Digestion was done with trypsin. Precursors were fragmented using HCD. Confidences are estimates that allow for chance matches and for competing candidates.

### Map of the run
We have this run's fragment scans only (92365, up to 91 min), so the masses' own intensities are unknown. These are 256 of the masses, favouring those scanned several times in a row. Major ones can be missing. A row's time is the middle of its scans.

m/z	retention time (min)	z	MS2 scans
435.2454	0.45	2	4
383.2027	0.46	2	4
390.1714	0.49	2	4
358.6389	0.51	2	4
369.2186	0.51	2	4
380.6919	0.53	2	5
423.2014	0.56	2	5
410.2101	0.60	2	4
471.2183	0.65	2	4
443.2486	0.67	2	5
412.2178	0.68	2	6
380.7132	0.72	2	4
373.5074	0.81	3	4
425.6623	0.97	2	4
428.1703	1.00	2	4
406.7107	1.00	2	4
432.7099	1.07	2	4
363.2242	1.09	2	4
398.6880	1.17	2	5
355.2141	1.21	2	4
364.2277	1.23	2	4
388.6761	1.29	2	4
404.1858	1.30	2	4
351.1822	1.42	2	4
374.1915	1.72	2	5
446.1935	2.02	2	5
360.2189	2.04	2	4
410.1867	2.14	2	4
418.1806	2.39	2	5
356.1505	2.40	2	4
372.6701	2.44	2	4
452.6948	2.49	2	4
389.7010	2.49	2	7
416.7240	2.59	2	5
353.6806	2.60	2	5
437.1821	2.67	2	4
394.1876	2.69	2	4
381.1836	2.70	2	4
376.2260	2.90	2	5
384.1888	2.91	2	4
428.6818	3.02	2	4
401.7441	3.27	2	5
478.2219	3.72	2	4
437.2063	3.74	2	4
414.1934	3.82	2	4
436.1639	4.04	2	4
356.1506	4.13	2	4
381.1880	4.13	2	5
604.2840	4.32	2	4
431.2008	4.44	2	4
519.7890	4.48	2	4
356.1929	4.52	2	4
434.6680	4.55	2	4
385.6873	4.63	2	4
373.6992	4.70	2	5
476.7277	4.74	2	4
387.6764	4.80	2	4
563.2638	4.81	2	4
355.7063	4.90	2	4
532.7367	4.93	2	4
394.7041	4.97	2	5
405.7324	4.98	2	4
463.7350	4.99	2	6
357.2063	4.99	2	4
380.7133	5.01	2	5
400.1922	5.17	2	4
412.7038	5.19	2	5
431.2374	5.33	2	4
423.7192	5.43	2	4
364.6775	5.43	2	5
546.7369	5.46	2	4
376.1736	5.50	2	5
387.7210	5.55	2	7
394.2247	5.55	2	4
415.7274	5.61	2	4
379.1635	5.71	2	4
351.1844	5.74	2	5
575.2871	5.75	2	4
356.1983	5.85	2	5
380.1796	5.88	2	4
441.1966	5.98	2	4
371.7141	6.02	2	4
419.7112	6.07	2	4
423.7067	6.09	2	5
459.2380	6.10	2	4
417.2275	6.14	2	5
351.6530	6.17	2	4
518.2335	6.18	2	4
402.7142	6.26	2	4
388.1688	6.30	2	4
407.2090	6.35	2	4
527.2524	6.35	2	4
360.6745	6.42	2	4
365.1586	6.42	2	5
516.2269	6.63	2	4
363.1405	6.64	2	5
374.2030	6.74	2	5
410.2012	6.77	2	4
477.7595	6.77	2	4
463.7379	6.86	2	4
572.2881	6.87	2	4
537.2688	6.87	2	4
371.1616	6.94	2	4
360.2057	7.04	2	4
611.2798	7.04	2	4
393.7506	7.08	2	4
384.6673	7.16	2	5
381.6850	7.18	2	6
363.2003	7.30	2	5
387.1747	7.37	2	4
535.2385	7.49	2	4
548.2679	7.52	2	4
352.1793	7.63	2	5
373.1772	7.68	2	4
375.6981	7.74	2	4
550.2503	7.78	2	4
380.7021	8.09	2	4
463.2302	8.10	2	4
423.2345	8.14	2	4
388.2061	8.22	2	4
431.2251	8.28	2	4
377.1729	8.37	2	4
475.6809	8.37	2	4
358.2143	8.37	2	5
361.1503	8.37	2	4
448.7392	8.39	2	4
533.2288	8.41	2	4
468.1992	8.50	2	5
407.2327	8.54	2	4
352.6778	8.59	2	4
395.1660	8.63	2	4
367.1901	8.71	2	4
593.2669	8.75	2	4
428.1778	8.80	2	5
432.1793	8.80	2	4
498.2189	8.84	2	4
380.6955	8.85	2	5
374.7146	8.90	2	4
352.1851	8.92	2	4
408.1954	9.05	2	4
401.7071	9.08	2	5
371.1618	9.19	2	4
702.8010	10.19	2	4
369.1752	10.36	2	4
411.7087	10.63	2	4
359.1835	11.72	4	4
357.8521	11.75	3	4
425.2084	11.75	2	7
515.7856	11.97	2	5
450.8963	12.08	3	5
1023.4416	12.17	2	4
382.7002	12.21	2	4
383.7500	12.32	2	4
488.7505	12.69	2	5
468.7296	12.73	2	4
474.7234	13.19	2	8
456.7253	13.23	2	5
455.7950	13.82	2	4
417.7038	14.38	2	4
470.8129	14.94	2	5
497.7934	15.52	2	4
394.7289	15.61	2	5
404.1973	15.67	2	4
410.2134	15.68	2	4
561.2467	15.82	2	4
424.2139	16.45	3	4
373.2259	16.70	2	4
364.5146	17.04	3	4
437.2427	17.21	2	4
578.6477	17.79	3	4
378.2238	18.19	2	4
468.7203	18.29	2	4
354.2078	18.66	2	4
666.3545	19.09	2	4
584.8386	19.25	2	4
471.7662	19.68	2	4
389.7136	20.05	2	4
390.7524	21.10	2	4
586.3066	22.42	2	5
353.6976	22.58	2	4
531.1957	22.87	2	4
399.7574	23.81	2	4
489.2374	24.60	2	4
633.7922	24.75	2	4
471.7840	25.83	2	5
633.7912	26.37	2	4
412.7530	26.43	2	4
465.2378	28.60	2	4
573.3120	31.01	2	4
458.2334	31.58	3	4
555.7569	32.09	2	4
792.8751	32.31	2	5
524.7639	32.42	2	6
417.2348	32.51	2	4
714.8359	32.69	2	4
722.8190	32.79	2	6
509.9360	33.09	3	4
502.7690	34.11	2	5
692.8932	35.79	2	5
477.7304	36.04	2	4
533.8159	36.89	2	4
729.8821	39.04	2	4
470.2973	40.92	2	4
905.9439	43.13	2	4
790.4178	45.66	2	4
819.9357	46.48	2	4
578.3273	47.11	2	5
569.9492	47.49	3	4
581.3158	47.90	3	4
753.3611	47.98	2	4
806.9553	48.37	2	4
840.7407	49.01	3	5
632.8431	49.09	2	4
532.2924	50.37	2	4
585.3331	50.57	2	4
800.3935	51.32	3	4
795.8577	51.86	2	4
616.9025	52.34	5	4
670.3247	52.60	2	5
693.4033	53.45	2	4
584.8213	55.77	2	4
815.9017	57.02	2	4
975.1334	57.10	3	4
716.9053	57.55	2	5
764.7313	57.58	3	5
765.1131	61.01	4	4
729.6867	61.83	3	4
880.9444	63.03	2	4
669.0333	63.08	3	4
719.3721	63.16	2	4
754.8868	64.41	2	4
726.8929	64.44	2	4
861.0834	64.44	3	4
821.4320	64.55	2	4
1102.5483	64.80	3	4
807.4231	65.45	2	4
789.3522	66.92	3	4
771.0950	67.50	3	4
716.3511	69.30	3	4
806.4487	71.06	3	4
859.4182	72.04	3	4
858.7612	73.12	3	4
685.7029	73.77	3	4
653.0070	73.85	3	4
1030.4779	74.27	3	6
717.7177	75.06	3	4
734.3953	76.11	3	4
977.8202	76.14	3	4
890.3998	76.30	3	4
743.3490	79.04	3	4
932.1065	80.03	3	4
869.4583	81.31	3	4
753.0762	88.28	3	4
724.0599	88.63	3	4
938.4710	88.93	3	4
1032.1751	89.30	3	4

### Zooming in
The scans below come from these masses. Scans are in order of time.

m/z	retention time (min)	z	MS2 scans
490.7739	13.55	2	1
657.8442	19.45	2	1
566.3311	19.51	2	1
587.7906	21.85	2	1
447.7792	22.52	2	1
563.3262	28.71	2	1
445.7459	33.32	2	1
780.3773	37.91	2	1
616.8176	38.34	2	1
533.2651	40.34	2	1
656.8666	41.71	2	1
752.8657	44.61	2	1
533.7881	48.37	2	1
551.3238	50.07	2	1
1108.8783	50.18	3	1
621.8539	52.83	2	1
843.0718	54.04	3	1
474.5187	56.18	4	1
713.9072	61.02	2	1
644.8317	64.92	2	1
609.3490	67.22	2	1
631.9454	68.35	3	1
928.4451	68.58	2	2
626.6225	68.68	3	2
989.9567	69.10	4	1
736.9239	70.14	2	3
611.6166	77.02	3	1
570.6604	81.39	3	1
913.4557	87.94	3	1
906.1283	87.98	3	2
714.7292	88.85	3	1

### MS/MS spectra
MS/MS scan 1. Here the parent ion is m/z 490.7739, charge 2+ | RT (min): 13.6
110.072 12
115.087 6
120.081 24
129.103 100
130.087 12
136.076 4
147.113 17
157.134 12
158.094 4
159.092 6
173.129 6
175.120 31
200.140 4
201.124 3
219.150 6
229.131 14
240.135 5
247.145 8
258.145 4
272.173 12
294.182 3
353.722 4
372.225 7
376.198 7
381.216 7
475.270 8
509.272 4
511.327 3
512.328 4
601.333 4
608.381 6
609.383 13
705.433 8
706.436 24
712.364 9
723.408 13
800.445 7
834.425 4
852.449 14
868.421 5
Sequences that fit:
1. KETLQSFK (prob. 99%)
Peak assignments: 147.113 y1 +K | 294.182 y2 +F | 381.216 y3 +S | 509.272 y4 +Q | 723.408 y6 +TL | 852.449 y7 +E | 258.145 b2 +KE | 129.103 y1-H2O | 130.087 y1-NH3 | 240.135 b2-H2O | 120.081 imm(F)

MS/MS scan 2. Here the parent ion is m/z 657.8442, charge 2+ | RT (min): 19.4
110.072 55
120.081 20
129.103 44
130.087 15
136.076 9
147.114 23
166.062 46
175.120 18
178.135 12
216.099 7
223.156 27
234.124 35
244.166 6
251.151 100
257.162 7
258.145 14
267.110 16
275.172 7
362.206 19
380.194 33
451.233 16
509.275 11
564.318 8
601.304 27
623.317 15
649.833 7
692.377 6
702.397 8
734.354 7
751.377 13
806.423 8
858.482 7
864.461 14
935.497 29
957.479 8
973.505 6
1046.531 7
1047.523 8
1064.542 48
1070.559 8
Sequences that fit:
1. LHEAIQNFSQK (prob. 99%)
Peak assignments: 147.114 y1 +K | 275.172 y2 +Q | 362.206 y3 +S | 509.275 y4 +F | 623.317 y5 +N | 751.377 y6 +Q | 864.461 y7 +I | 935.497 y8 +A | 1064.542 y9 +E | 601.304 y10^2 +H | 251.151 b2 +LH | 380.194 b3 +E | 451.233 b4 +A | 564.318 b5 +I | 692.377 b6 +Q | 806.423 b7 +N | 129.103 y1-H2O | 130.087 y1-NH3 | 257.162 y2-H2O | 258.145 y2-NH3 | 734.354 y6-NH3 | 1046.531 y9-H2O | 1047.523 y9-NH3 | 223.156 a2 | 216.099 int. SQ | 267.110 int. HE | 110.072 imm(H) | 120.081 imm(F)

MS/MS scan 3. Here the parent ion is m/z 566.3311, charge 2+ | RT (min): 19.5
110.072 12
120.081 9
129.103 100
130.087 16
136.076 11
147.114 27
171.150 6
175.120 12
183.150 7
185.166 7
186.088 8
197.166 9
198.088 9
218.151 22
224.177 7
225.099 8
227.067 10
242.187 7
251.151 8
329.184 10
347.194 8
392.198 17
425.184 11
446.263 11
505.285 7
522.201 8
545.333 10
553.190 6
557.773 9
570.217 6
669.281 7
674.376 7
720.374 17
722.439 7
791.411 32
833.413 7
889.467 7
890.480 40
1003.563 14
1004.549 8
Sequences that fit:
1. KLVAGSAIGGMK (prob. 99%)
Peak assignments: 147.114 y1 +K | 392.198 y4 +GGM | 505.285 y5 +I | 720.374 y8 +GSA | 791.411 y9 +A | 890.480 y10 +V | 1003.563 y11 +L | 242.187 b2 +KL | 129.103 y1-H2O | 130.087 y1-NH3 | 224.177 b2-H2O | 329.184 int. GSAI

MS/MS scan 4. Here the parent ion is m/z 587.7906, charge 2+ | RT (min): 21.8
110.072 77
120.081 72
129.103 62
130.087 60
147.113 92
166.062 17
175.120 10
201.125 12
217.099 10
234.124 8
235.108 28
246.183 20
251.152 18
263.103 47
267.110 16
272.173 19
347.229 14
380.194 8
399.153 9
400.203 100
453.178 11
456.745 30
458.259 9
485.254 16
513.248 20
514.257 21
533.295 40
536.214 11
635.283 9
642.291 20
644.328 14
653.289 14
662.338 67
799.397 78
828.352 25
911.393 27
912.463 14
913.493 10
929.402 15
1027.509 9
Sequences that fit:
1. FDIHEGETVK (prob. 99%)
Peak assignments: 147.113 y1 +K | 246.183 y2 +V | 347.229 y3 +T | 533.295 y5 +GE | 662.338 y6 +E | 799.397 y7 +H | 400.203 y7^2 | 456.745 y8^2 +I | 1027.509 y9 +D | 514.257 y9^2 | 263.103 b2 +FD | 513.248 b4 +IH | 642.291 b5 +E | 828.352 b7 +GE | 929.402 b8 +T | 129.103 y1-H2O | 130.087 y1-NH3 | 458.259 y4-H2O | 644.328 y6-H2O | 911.393 b8-H2O | 235.108 a2 | 485.254 a4 | 201.125 int. TV | 251.152 int. IH | 267.110 int. HE | 380.194 int. IHE | 453.178 int. HEGE | 110.072 imm(H) | 120.081 imm(F)

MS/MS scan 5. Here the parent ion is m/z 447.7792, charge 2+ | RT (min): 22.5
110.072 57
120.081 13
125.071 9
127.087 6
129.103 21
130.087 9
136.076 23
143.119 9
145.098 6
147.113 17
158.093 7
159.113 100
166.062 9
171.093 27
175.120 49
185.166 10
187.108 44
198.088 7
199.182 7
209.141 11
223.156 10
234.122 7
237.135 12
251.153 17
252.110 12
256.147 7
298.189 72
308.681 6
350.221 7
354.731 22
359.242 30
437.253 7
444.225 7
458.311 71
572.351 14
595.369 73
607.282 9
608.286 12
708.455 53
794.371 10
Sequences that fit:
1. SVLHVALR (prob. 99%)
Peak assignments: 175.120 y1 +R | 359.242 y3 +AL | 458.311 y4 +V | 595.369 y5 +H | 298.189 y5^2 | 708.455 y6 +L | 354.731 y6^2 | 187.108 b2 +SV | 437.253 b4 +LH | 158.093 y1-NH3 | 159.113 a2 | 209.141 int. HV-CO | 223.156 int. LH-CO | 237.135 int. HV | 251.153 int. LH | 350.221 int. VLH | 110.072 imm(H)

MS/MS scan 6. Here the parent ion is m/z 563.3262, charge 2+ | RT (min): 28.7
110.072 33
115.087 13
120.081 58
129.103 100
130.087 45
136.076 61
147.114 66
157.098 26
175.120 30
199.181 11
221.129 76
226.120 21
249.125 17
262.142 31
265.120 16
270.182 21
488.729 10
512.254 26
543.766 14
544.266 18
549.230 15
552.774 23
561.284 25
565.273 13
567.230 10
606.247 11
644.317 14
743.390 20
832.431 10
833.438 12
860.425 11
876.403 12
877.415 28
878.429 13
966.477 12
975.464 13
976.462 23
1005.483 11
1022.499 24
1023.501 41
Sequences that fit:
1. GVLIVSAAMHK (prob. 98%)
Peak assignments: 147.114 y1 +K | 644.317 y6 | 743.390 y7 +V | 157.098 b2 +GV | 270.182 b3 +L | 130.087 y1-NH3 | 129.103 a2 | 110.072 imm(H)

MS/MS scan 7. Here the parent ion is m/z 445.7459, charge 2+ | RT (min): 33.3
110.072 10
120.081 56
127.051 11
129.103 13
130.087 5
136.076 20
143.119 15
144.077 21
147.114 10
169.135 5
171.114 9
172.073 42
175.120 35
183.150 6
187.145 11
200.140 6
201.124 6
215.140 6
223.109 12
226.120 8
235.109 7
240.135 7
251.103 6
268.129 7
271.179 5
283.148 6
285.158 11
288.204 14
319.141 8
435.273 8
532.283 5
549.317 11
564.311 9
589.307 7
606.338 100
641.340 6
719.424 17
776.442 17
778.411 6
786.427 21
Sequences that fit:
1. NGLGNFIR (prob. 99%)
Peak assignments: 175.120 y1 +R | 288.204 y2 +I | 435.273 y3 +F | 549.317 y4 +N | 606.338 y5 +G | 719.424 y6 +L | 776.442 y7 +G | 172.073 b2 +NG | 285.158 b3 +L | 271.179 y2-NH3 | 589.307 y5-NH3 | 268.129 b3-NH3 | 144.077 a2 | 143.119 int. GL-CO | 171.114 int. GL | 319.141 int. GNF | 120.081 imm(F)

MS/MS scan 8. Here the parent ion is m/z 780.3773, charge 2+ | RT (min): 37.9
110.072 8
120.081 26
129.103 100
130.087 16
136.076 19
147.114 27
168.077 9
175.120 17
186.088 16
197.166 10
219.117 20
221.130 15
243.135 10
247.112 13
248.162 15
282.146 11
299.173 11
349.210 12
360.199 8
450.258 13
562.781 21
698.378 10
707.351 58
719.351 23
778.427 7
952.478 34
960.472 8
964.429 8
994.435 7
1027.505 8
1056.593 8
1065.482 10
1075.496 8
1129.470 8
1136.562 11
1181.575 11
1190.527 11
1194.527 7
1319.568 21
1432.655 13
Sequences that fit:
1. KLENDFDTFTTTK (prob. 90%)
Peak assignments: 147.114 y1 +K | 248.162 y2 +T | 349.210 y3 +T | 450.258 y4 +T | 698.378 y6 +TF | 960.472 y8 +FD | 1075.496 y9 +D | 129.103 y1-H2O | 130.087 y1-NH3 | 1194.527 b10-NH3 | 120.081 imm(F)

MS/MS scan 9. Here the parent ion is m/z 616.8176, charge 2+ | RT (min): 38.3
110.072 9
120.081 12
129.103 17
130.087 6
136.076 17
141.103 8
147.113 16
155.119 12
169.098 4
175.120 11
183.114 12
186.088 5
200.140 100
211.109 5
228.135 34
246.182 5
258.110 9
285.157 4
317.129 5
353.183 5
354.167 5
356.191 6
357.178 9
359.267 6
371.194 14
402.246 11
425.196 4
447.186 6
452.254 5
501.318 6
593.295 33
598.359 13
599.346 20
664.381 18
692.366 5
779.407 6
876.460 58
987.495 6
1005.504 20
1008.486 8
Sequences that fit:
1. NIEPDYVGGLR (prob. 99%)
Peak assignments: 175.120 y1 +R | 402.246 y4 +GGL | 501.318 y5 +V | 664.381 y6 +Y | 779.407 y7 +D | 876.460 y8 +P | 1005.504 y9 +E | 228.135 b2 +NI | 357.178 b3 +E | 987.495 y9-H2O | 211.109 b2-NH3 | 200.140 a2 | 136.076 imm(Y)

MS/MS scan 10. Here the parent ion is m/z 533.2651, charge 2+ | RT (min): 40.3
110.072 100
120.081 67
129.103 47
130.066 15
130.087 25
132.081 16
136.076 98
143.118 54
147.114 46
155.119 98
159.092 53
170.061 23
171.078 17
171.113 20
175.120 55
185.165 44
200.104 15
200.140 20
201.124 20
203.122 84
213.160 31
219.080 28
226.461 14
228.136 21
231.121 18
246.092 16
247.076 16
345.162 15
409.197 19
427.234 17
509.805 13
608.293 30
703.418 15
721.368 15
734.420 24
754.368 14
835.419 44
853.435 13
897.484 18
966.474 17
Sequences that fit:
1. VMNIAQMMK (prob. 99%)
Peak assignments: 147.114 y1 +K | 409.197 y3 +MM | 608.293 y5 +AQ | 721.368 y6 +I | 835.419 y7 +N | 966.474 y8 +M | 231.121 b2 +VM | 345.162 b3 +N | 129.103 y1-H2O | 130.087 y1-NH3 | 203.122 a2 | 427.234 int. NIAQ

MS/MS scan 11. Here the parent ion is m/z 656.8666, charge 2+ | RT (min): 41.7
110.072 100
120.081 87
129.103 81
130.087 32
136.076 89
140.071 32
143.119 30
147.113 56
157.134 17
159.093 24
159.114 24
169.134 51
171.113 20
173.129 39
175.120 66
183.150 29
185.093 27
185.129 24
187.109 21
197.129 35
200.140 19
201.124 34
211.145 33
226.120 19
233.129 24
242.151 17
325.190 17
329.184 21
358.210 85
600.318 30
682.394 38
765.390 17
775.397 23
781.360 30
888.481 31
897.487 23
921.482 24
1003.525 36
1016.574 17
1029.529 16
Sequences that fit:
1. IPVSSFPQVPGGK (prob. 99%)
Peak assignments: 147.113 y1 +K | 358.210 y4 +PGG | 682.394 y7 +PQV | 1003.525 y10 +SSF | 211.145 b2 +IP | 129.103 y1-H2O | 130.087 y1-NH3 | 187.109 y2-NH3 | 183.150 a2 | 325.190 int. PQV | 120.081 imm(F)

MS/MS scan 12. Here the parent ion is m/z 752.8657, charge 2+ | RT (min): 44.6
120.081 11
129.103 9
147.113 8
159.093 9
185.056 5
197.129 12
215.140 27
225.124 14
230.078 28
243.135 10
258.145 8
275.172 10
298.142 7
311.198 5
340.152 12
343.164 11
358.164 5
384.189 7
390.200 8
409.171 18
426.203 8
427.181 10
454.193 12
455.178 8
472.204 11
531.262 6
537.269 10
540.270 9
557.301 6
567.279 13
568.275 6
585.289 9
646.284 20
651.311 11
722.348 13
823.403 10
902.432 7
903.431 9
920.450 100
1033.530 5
Sequences that fit:
1. ELDNLPTANFDQK (prob. 99%)
Peak assignments: 147.113 y1 +K | 275.172 y2 +Q | 390.200 y3 +D | 537.269 y4 +F | 651.311 y5 +N | 722.348 y6 +A | 823.403 y7 +T | 920.450 y8 +P | 1033.530 y9 +L | 243.135 b2 +EL | 358.164 b3 +D | 472.204 b4 +N | 585.289 b5 +L | 129.103 y1-H2O | 258.145 y2-NH3 | 902.432 y8-H2O | 903.431 y8-NH3 | 225.124 b2-H2O | 340.152 b3-H2O | 454.193 b4-H2O | 455.178 b4-NH3 | 567.279 b5-H2O | 215.140 a2 | 230.078 int. DN | 343.164 int. LDN | 384.189 int. PTAN | 531.262 int. PTANF | 646.284 int. PTANFD | 120.081 imm(F)

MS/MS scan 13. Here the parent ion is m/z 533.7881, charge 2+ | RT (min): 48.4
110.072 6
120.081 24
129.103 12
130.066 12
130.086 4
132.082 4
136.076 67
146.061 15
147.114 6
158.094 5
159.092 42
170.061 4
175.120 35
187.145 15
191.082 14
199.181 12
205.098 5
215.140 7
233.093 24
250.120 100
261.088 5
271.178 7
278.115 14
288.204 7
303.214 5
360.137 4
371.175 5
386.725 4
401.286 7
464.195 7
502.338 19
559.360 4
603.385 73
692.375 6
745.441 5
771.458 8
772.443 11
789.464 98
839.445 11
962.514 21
Sequences that fit:
1. NYWTTLIR (prob. 99%)
Peak assignments: 175.120 y1 +R | 288.204 y2 +I | 401.286 y3 +L | 502.338 y4 +T | 603.385 y5 +T | 789.464 y6 +W | 278.115 b2 +NY | 464.195 b3 +W | 158.094 y1-NH3 | 271.178 y2-NH3 | 771.458 y6-H2O | 772.443 y6-NH3 | 386.725 y6-NH3^2 | 261.088 b2-NH3 | 250.120 a2 | 187.145 int. TL-CO | 215.140 int. TL | 136.076 imm(Y) | 159.092 imm(W)

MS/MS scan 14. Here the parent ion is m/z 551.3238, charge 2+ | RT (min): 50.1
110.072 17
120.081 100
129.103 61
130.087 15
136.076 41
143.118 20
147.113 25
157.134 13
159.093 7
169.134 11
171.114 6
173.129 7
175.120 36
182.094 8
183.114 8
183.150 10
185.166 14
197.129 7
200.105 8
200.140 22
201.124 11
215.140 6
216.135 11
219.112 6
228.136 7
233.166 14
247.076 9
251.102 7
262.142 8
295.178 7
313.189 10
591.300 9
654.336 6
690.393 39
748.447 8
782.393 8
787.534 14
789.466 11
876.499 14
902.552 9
Sequences that fit:
1. QAIVPLTFGR (prob. 70%)
2. anything else (prob. 30%)
Peak assignments: 175.120 y1 +R | 690.393 y6 | 789.466 y7 +V | 902.552 y8 +I | 200.105 b2 +QA | 313.189 b3 +I | 182.094 b2-H2O | 295.178 b3-H2O | 120.081 imm(F)

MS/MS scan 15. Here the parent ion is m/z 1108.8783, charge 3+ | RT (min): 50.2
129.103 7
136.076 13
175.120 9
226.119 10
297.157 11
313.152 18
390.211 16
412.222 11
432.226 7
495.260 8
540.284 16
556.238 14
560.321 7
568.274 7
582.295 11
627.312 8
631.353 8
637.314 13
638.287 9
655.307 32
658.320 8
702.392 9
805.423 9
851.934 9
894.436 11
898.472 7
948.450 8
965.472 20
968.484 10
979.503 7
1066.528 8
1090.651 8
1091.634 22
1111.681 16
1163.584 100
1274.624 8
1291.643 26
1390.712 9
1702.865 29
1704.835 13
Sequences that fit:
1. SPENQVPAAAPTPAGAYPSGAVQPSGGYAAAVGGTR (prob. 90%)
Peak assignments: 175.120 y1 +R | 390.211 y4 +GGT | 560.321 y6 +AV | 631.353 y7 +A | 702.392 y8 +A | 979.503 y11 +GGY | 1066.528 y12 +S | 582.295 y13^2 +P | 1291.643 y14 +Q | 1390.712 y15 +V | 1702.865 y19 | 851.934 y19^2 | 556.238 b5 | 655.307 b6 +V | 894.436 b9 +PAA | 965.472 b10 +A | 1163.584 b12 +PT | 1274.624 y14-NH3 | 637.314 y14-H2O^2 | 638.287 b6-NH3 | 948.450 b10-NH3 | 627.312 a6 | 226.119 int. QP | 297.157 int. PAGA | 313.152 int. QPS | 412.222 int. VQPS | 495.260 int. PTPAGA | 540.284 int. PSGAVQ | 568.274 int. PENQV | 136.076 imm(Y)

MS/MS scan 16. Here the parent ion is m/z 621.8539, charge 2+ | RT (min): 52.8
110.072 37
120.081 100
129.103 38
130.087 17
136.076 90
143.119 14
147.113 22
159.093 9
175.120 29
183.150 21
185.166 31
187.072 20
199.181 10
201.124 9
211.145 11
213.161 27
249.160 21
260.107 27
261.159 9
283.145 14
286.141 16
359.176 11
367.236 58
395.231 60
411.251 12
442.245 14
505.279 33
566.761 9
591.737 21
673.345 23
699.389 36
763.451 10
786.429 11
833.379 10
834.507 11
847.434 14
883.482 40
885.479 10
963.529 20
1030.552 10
Sequences that fit:
1. VLFPIFDHVR (prob. 99%)
Peak assignments: 175.120 y1 +R | 411.251 y3 +HV | 673.345 y5 +FD | 786.429 y6 +I | 883.482 y7 +P | 442.245 y7^2 | 1030.552 y8 +F | 213.161 b2 +VL | 185.166 a2 | 505.279 int. FPIF | 110.072 imm(H) | 120.081 imm(F)

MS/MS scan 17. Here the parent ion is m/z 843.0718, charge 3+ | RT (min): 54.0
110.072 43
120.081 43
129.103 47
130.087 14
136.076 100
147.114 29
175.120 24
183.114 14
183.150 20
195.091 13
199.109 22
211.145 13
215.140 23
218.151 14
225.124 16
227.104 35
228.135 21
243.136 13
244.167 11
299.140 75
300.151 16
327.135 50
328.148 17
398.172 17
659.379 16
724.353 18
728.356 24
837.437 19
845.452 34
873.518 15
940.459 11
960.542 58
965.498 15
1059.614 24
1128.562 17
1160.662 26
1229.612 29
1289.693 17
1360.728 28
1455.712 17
Sequences that fit: none found
Several fragments fit a peptide of similar m/z: LNPETYQLFDSVEK, charge 2, m/z 841.92; its peaks: 147.114 y1 | 228.135 b2 | 724.353 y6 | 837.437 y7 | 965.498 y8 | 1128.562 y9 | 1229.612 y10

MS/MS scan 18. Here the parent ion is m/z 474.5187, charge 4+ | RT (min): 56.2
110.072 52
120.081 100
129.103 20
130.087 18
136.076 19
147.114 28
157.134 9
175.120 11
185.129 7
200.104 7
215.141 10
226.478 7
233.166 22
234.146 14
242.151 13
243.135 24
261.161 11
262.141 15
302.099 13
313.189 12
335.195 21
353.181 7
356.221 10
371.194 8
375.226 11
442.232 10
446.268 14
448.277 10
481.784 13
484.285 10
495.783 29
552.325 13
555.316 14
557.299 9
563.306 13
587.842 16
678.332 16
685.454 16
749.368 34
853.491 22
Sequences that fit:
1. FERPPLLHLAFQALDK (prob. 99%)
Peak assignments: 147.114 y1 +K | 262.141 y2 +D | 375.226 y3 +L | 446.268 y4 +A | 853.491 b7 | 495.783 b8^2 +H | 552.325 b9^2 +L | 587.842 b10^2 +A | 129.103 y1-H2O | 130.087 y1-NH3 | 557.299 y5-NH3 | 157.134 int. LA-CO | 185.129 int. LA | 200.104 int. QA | 313.189 int. QAL | 110.072 imm(H) | 120.081 imm(F)

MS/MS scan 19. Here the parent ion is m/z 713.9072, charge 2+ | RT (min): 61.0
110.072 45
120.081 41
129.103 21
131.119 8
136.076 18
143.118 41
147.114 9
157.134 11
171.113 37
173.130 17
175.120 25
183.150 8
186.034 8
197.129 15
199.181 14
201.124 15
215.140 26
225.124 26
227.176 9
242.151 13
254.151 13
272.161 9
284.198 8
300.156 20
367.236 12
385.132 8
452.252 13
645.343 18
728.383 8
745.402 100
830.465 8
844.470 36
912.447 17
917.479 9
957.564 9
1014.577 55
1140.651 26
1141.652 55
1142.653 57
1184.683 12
Sequences that fit:
1. ELGIGIVPYGPVGR (prob. 99%)
Peak assignments: 175.120 y1 +R | 745.402 y7 | 844.470 y8 +V | 957.564 y9 +I | 1014.577 y10 +G | 1184.683 y12 +GI | 300.156 b3 +ELG | 225.124 b2-H2O | 452.252 b5-H2O | 215.140 a2 | 272.161 a3 | 254.151 int. GPV | 284.198 int. LGI | 367.236 int. GIVP | 136.076 imm(Y)

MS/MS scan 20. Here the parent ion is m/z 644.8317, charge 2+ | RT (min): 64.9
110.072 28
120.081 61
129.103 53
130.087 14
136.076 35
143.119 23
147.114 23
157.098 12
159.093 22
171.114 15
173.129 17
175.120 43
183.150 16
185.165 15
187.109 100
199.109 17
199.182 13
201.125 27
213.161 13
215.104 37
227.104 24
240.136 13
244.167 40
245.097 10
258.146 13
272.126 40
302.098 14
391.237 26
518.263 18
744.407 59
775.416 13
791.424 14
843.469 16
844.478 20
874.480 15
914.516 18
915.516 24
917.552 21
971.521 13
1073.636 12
Sequences that fit:
1. DADLVILEGMGR (prob. 90%)
Peak assignments: 175.120 y1 +R | 775.416 y7 | 874.480 y8 +V | 302.098 b3 +DAD

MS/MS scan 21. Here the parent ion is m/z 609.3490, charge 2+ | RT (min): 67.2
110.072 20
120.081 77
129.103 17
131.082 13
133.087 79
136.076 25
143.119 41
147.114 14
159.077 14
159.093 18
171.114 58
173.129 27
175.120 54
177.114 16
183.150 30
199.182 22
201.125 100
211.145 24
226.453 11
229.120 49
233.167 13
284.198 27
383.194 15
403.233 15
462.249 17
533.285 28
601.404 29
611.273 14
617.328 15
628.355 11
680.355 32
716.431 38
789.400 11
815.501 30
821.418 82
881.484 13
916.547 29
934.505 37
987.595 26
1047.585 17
Sequences that fit:
1. AVLLGFVDLDR (prob. 99%)
Peak assignments: 175.120 y1 +R | 403.233 y3 +LD | 617.328 y5 +VD | 821.418 y7 +GF | 934.505 y8 +L | 1047.585 y9 +L | 171.114 b2 +AV | 284.198 b3 +L | 143.119 a2 | 120.081 imm(F)
Probably mixed in: DLATVDSILLR, charge 2, m/z 608.35; its peaks: 229.120 b2 | 601.404 y5 | 716.431 y6 | 815.501 y7 | 916.547 y8

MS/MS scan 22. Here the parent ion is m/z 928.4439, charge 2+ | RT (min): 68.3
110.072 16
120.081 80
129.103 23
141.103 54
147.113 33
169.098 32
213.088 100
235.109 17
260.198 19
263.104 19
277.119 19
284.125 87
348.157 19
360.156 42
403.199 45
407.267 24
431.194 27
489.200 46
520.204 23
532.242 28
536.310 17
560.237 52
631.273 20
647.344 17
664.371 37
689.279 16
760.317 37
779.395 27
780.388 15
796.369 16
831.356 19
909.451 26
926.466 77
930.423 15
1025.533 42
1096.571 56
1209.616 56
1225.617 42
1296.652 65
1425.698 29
Sequences that fit:
1. APDFEAEAVFDQEFIK (prob. 99%)
Peak assignments: 147.113 y1 +K | 260.198 y2 +I | 407.267 y3 +F | 536.310 y4 +E | 664.371 y5 +Q | 779.395 y6 +D | 926.466 y7 +F | 1025.533 y8 +V | 1096.571 y9 +A | 1225.617 y10 +E | 1296.652 y11 +A | 1425.698 y12 +E | 169.098 b2 +AP | 284.125 b3 +D | 431.194 b4 +F | 560.237 b5 +E | 631.273 b6 +A | 760.317 b7 +E | 831.356 b8 +A | 930.423 b9 +V | 129.103 y1-H2O | 647.344 y5-NH3 | 141.103 a2 | 403.199 a4 | 532.242 a5 | 213.088 int. PD | 235.109 int. DF-CO | 263.104 int. DF | 277.119 int. FE | 348.157 int. FEA | 360.156 int. PDF | 489.200 int. PDFE | 520.204 int. FDQE | 689.279 int. PDFEAE | 120.081 imm(F)

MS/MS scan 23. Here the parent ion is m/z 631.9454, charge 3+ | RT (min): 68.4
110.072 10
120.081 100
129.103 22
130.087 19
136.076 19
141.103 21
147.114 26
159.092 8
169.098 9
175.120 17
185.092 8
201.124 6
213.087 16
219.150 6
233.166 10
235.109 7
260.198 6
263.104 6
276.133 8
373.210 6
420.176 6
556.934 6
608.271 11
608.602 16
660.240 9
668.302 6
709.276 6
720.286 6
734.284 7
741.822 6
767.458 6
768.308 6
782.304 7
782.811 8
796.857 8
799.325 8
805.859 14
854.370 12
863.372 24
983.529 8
Sequences that fit:
1. APDFEAEAVFDQEFIK with a calcium ion in place of two protons (+37.947 Da); the site is not settled (prob. 40%)
2. anything else (prob. 60%)
Peak assignments: 147.114 y1 +K | 260.198 y2 +I | 805.859 y13^2 | 863.372 y14^2 +D | 608.271 y15^3 +P | 169.098 b2 +AP | 129.103 y1-H2O | 130.087 y1-NH3 | 799.325 y6-H2O | 796.857 y13-H2O^2 | 854.370 y14-H2O^2 | 141.103 a2 | 185.092 int. PD-CO | 213.087 int. PD | 235.109 int. DF-CO | 263.104 int. DF | 120.081 imm(F) | 608.602 y15^3+i

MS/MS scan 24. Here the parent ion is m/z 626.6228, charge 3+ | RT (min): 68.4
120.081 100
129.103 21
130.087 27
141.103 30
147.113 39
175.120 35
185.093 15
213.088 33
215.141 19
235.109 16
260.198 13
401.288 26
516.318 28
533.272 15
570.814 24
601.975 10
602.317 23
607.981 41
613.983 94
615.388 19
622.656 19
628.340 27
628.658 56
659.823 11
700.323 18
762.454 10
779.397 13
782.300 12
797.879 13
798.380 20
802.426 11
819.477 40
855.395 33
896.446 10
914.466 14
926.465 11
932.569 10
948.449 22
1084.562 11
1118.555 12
Sequences that fit:
1. APDFEAEAVFDQEFIK with a sodium ion in place of a proton (+21.982 Da); the site is not settled (prob. 40%)
2. anything else (prob. 60%)
Peak assignments: 147.113 y1 +K | 260.198 y2 +I | 948.449 y7 | 1118.555 y9 +AV | 659.823 y11^2 +AE | 797.879 y13^2 +FE | 855.395 y14^2 +D | 129.103 y1-H2O | 130.087 y1-NH3 | 141.103 a2 | 120.081 imm(F) | 798.380 y13^2+i

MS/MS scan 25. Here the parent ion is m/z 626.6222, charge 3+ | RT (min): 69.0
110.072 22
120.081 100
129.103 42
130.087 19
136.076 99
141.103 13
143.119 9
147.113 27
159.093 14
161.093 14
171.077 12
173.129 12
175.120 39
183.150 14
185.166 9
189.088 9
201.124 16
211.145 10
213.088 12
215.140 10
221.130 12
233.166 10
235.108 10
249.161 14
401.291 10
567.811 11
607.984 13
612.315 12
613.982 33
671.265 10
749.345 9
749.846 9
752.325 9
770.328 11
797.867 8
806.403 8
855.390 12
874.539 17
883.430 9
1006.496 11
Sequences that fit:
1. APDFEAEAVFDQEFIK + a sodium ion in place of a proton (+21.982 Da) (site open) (prob. 40%)
2. anything else (prob. 60%)
Peak assignments: 147.113 y1 +K | 797.867 y13^2 | 855.390 y14^2 +D | 129.103 y1-H2O | 130.087 y1-NH3 | 141.103 a2 | 120.081 imm(F)

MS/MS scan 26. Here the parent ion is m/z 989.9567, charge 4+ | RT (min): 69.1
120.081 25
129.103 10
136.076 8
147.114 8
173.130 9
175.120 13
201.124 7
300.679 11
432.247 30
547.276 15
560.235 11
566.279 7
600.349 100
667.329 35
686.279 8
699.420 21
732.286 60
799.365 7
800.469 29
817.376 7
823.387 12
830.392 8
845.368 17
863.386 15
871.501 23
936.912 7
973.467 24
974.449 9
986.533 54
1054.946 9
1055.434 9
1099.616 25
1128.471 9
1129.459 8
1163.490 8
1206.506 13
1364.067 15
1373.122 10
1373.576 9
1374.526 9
Sequences that fit: unidentified

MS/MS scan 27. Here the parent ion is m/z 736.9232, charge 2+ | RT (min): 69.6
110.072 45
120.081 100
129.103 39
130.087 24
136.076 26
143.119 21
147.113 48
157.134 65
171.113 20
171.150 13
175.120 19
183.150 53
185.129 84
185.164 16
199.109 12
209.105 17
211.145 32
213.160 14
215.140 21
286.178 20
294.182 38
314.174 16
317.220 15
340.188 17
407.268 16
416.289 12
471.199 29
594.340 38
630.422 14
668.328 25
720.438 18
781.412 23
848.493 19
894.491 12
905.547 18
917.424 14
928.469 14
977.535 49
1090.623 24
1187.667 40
Sequences that fit:
1. ALTPLEQAEILFK (prob. 99%)
Peak assignments: 147.113 y1 +K | 294.182 y2 +F | 407.268 y3 +L | 720.438 y6 +AEI | 848.493 y7 +Q | 977.535 y8 +E | 1090.623 y9 +L | 1187.667 y10 +P | 594.340 y10^2 | 185.129 b2 +AL | 286.178 b3 +T | 129.103 y1-H2O | 130.087 y1-NH3 | 157.134 a2 | 171.113 int. TP-CO | 183.150 int. PL-CO | 199.109 int. TP | 211.145 int. PL | 215.140 int. LT | 314.174 int. AEI | 340.188 int. PLE | 668.328 int. PLEQAE | 120.081 imm(F)

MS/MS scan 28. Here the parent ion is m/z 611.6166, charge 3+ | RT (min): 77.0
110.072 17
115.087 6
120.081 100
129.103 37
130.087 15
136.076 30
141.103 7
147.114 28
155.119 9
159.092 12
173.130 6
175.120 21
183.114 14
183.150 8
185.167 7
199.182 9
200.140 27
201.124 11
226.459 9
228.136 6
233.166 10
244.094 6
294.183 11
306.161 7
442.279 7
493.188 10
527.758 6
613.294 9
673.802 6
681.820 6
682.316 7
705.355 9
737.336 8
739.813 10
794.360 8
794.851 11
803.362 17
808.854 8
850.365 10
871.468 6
Sequences that fit:
1. NLNEAEFEALLQEFK with a calcium ion in place of two protons (+37.947 Da) (unlocalised) (prob. 40%)
2. anything else (prob. 60%)
Peak assignments: 147.114 y1 +K | 294.183 y2 +F | 681.820 y11^2 | 803.362 y13^2 +NE | 228.136 b2 +NL | 129.103 y1-H2O | 130.087 y1-NH3 | 737.336 y12-H2O^2 | 794.360 y13-H2O^2 | 794.851 y13-NH3^2 | 200.140 a2 | 244.094 int. NE | 120.081 imm(F) | 682.316 y11^2+i

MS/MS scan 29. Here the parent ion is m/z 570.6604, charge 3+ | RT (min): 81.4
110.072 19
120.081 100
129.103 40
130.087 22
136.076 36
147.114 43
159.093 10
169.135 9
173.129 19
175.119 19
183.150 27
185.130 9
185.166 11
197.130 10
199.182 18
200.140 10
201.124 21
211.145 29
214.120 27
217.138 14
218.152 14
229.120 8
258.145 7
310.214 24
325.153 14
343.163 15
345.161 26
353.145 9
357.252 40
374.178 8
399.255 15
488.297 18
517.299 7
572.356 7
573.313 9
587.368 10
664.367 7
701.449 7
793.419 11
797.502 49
Sequences that fit:
1. VNMILDNLPLVMPIK (prob. 75%)
2. VNMILDNIPLVMPIK (prob. 20%)
Mass alone cannot separate the I and L versions.
Peak assignments, taking the likeliest candidate: 147.114 y1 +K | 357.252 y3 +PI | 488.297 y4 +M | 587.368 y5 +V | 797.502 y7 +PL | 399.255 y7^2 | 214.120 b2 +VN | 345.161 b3 +M | 129.103 y1-H2O | 130.087 y1-NH3 | 310.214 int. PLV | 343.163 int. LDN

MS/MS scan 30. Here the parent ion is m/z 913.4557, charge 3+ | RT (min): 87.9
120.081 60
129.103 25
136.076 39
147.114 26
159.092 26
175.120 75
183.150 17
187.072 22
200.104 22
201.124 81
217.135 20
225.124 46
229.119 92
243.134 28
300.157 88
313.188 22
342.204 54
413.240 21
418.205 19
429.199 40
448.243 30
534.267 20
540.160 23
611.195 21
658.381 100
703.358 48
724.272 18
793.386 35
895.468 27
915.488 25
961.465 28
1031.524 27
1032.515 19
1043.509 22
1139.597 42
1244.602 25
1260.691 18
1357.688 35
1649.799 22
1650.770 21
Sequences that fit:
1. DLLAQLYPSFAEGATPFFTLNWSK plus a sodium ion in place of a proton (+21.982 Da), site not determined (prob. 40%)
2. anything else (prob. 60%)
Peak assignments: 147.114 y1 +K | 534.267 y4 +NWS | 895.468 y7 +FTL | 448.243 y7^2 | 1139.597 y9 +PF | 961.465 y17^2 | 229.119 b2 +DL | 342.204 b3 +L | 413.240 b4 +A | 129.103 y1-H2O | 201.124 a2 | 313.188 int. LAQ | 120.081 imm(F) | 136.076 imm(Y) | 159.092 imm(W)

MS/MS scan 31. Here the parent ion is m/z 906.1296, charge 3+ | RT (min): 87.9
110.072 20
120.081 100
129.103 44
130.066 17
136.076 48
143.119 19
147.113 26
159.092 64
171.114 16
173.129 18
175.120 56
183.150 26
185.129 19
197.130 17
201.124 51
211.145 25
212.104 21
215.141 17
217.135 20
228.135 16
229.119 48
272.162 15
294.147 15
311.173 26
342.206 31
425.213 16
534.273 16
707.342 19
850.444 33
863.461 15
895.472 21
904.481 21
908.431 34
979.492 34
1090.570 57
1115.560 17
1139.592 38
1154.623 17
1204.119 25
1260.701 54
Sequences that fit:
1. DLLAQLYPSFAEGATPFFTLNWSK (prob. 90%)
Peak assignments: 147.113 y1 +K | 534.273 y4 +NWS | 895.472 y7 +FTL | 1139.592 y9 +PF | 229.119 b2 +DL | 342.206 b3 +L | 129.103 y1-H2O | 201.124 a2 | 120.081 imm(F) | 136.076 imm(Y) | 159.092 imm(W)

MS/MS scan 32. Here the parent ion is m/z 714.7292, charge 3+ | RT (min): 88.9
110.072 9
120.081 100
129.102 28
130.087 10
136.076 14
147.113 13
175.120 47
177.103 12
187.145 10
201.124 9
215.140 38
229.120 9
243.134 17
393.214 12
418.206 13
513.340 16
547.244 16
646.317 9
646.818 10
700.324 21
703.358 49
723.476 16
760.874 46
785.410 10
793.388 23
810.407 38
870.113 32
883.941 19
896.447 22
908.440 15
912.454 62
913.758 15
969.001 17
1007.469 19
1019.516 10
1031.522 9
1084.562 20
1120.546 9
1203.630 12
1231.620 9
Sequences that fit:
1. SDLLDEVVNLVEAPLPVLGK plus a sodium ion in place of a proton (+21.982 Da), site not determined (prob. 40%)
2. anything else (prob. 60%)
Peak assignments: 147.113 y1 +K | 513.340 y5 | 723.476 y7 +PL | 1007.469 b9 | 1120.546 b10 +L | 129.102 y1-H2O | 130.087 y1-NH3

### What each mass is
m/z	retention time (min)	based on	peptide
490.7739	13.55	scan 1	KETLQSFK
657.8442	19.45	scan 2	LHEAIQNFSQK
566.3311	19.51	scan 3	KLVAGSAIGGMK
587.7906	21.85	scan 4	FDIHEGETVK
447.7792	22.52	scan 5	SVLHVALR
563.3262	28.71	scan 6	GVLIVSAAMHK
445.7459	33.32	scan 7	NGLGNFIR
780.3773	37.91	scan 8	KLENDFDTFTTTK
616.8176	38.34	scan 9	NIEPDYVGGLR
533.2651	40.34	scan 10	VMNIAQMMK
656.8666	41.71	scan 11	IPVSSFPQVPGGK
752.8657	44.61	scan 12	ELDNLPTANFDQK
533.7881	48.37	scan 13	NYWTTLIR
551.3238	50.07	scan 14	QAIVPLTFGR (uncertain)
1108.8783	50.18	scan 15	SPENQVPAAAPTPAGAYPSGAVQPSGGYAAAVGGTR
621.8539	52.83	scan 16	VLFPIFDHVR
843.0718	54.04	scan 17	unassigned
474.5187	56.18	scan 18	FERPPLLHLAFQALDK
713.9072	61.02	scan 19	ELGIGIVPYGPVGR
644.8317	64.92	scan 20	DADLVILEGMGR
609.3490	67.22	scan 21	AVLLGFVDLDR
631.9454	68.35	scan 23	APDFEAEAVFDQEFIK + a calcium ion in place of two protons (+37.947 Da) (site open) (only a guess)
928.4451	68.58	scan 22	APDFEAEAVFDQEFIK
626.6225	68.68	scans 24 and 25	APDFEAEAVFDQEFIK and a sodium ion in place of a proton (+21.982 Da), position not fixed by the fragments (only a guess)
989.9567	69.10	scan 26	unassigned
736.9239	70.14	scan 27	ALTPLEQAEILFK
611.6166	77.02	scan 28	NLNEAEFEALLQEFK plus a calcium ion in place of two protons (+37.947 Da), site not determined (only a guess)
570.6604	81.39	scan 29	VNMILDNLPLVMPIK (I or L uncertain)
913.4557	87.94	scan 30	DLLAQLYPSFAEGATPFFTLNWSK, carrying a sodium ion in place of a proton (+21.982 Da) at an undetermined site (only a guess)
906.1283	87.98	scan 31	DLLAQLYPSFAEGATPFFTLNWSK
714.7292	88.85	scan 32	SDLLDEVVNLVEAPLPVLGK and a sodium ion in place of a proton (+21.982 Da), position not fixed by the fragments (only a guess)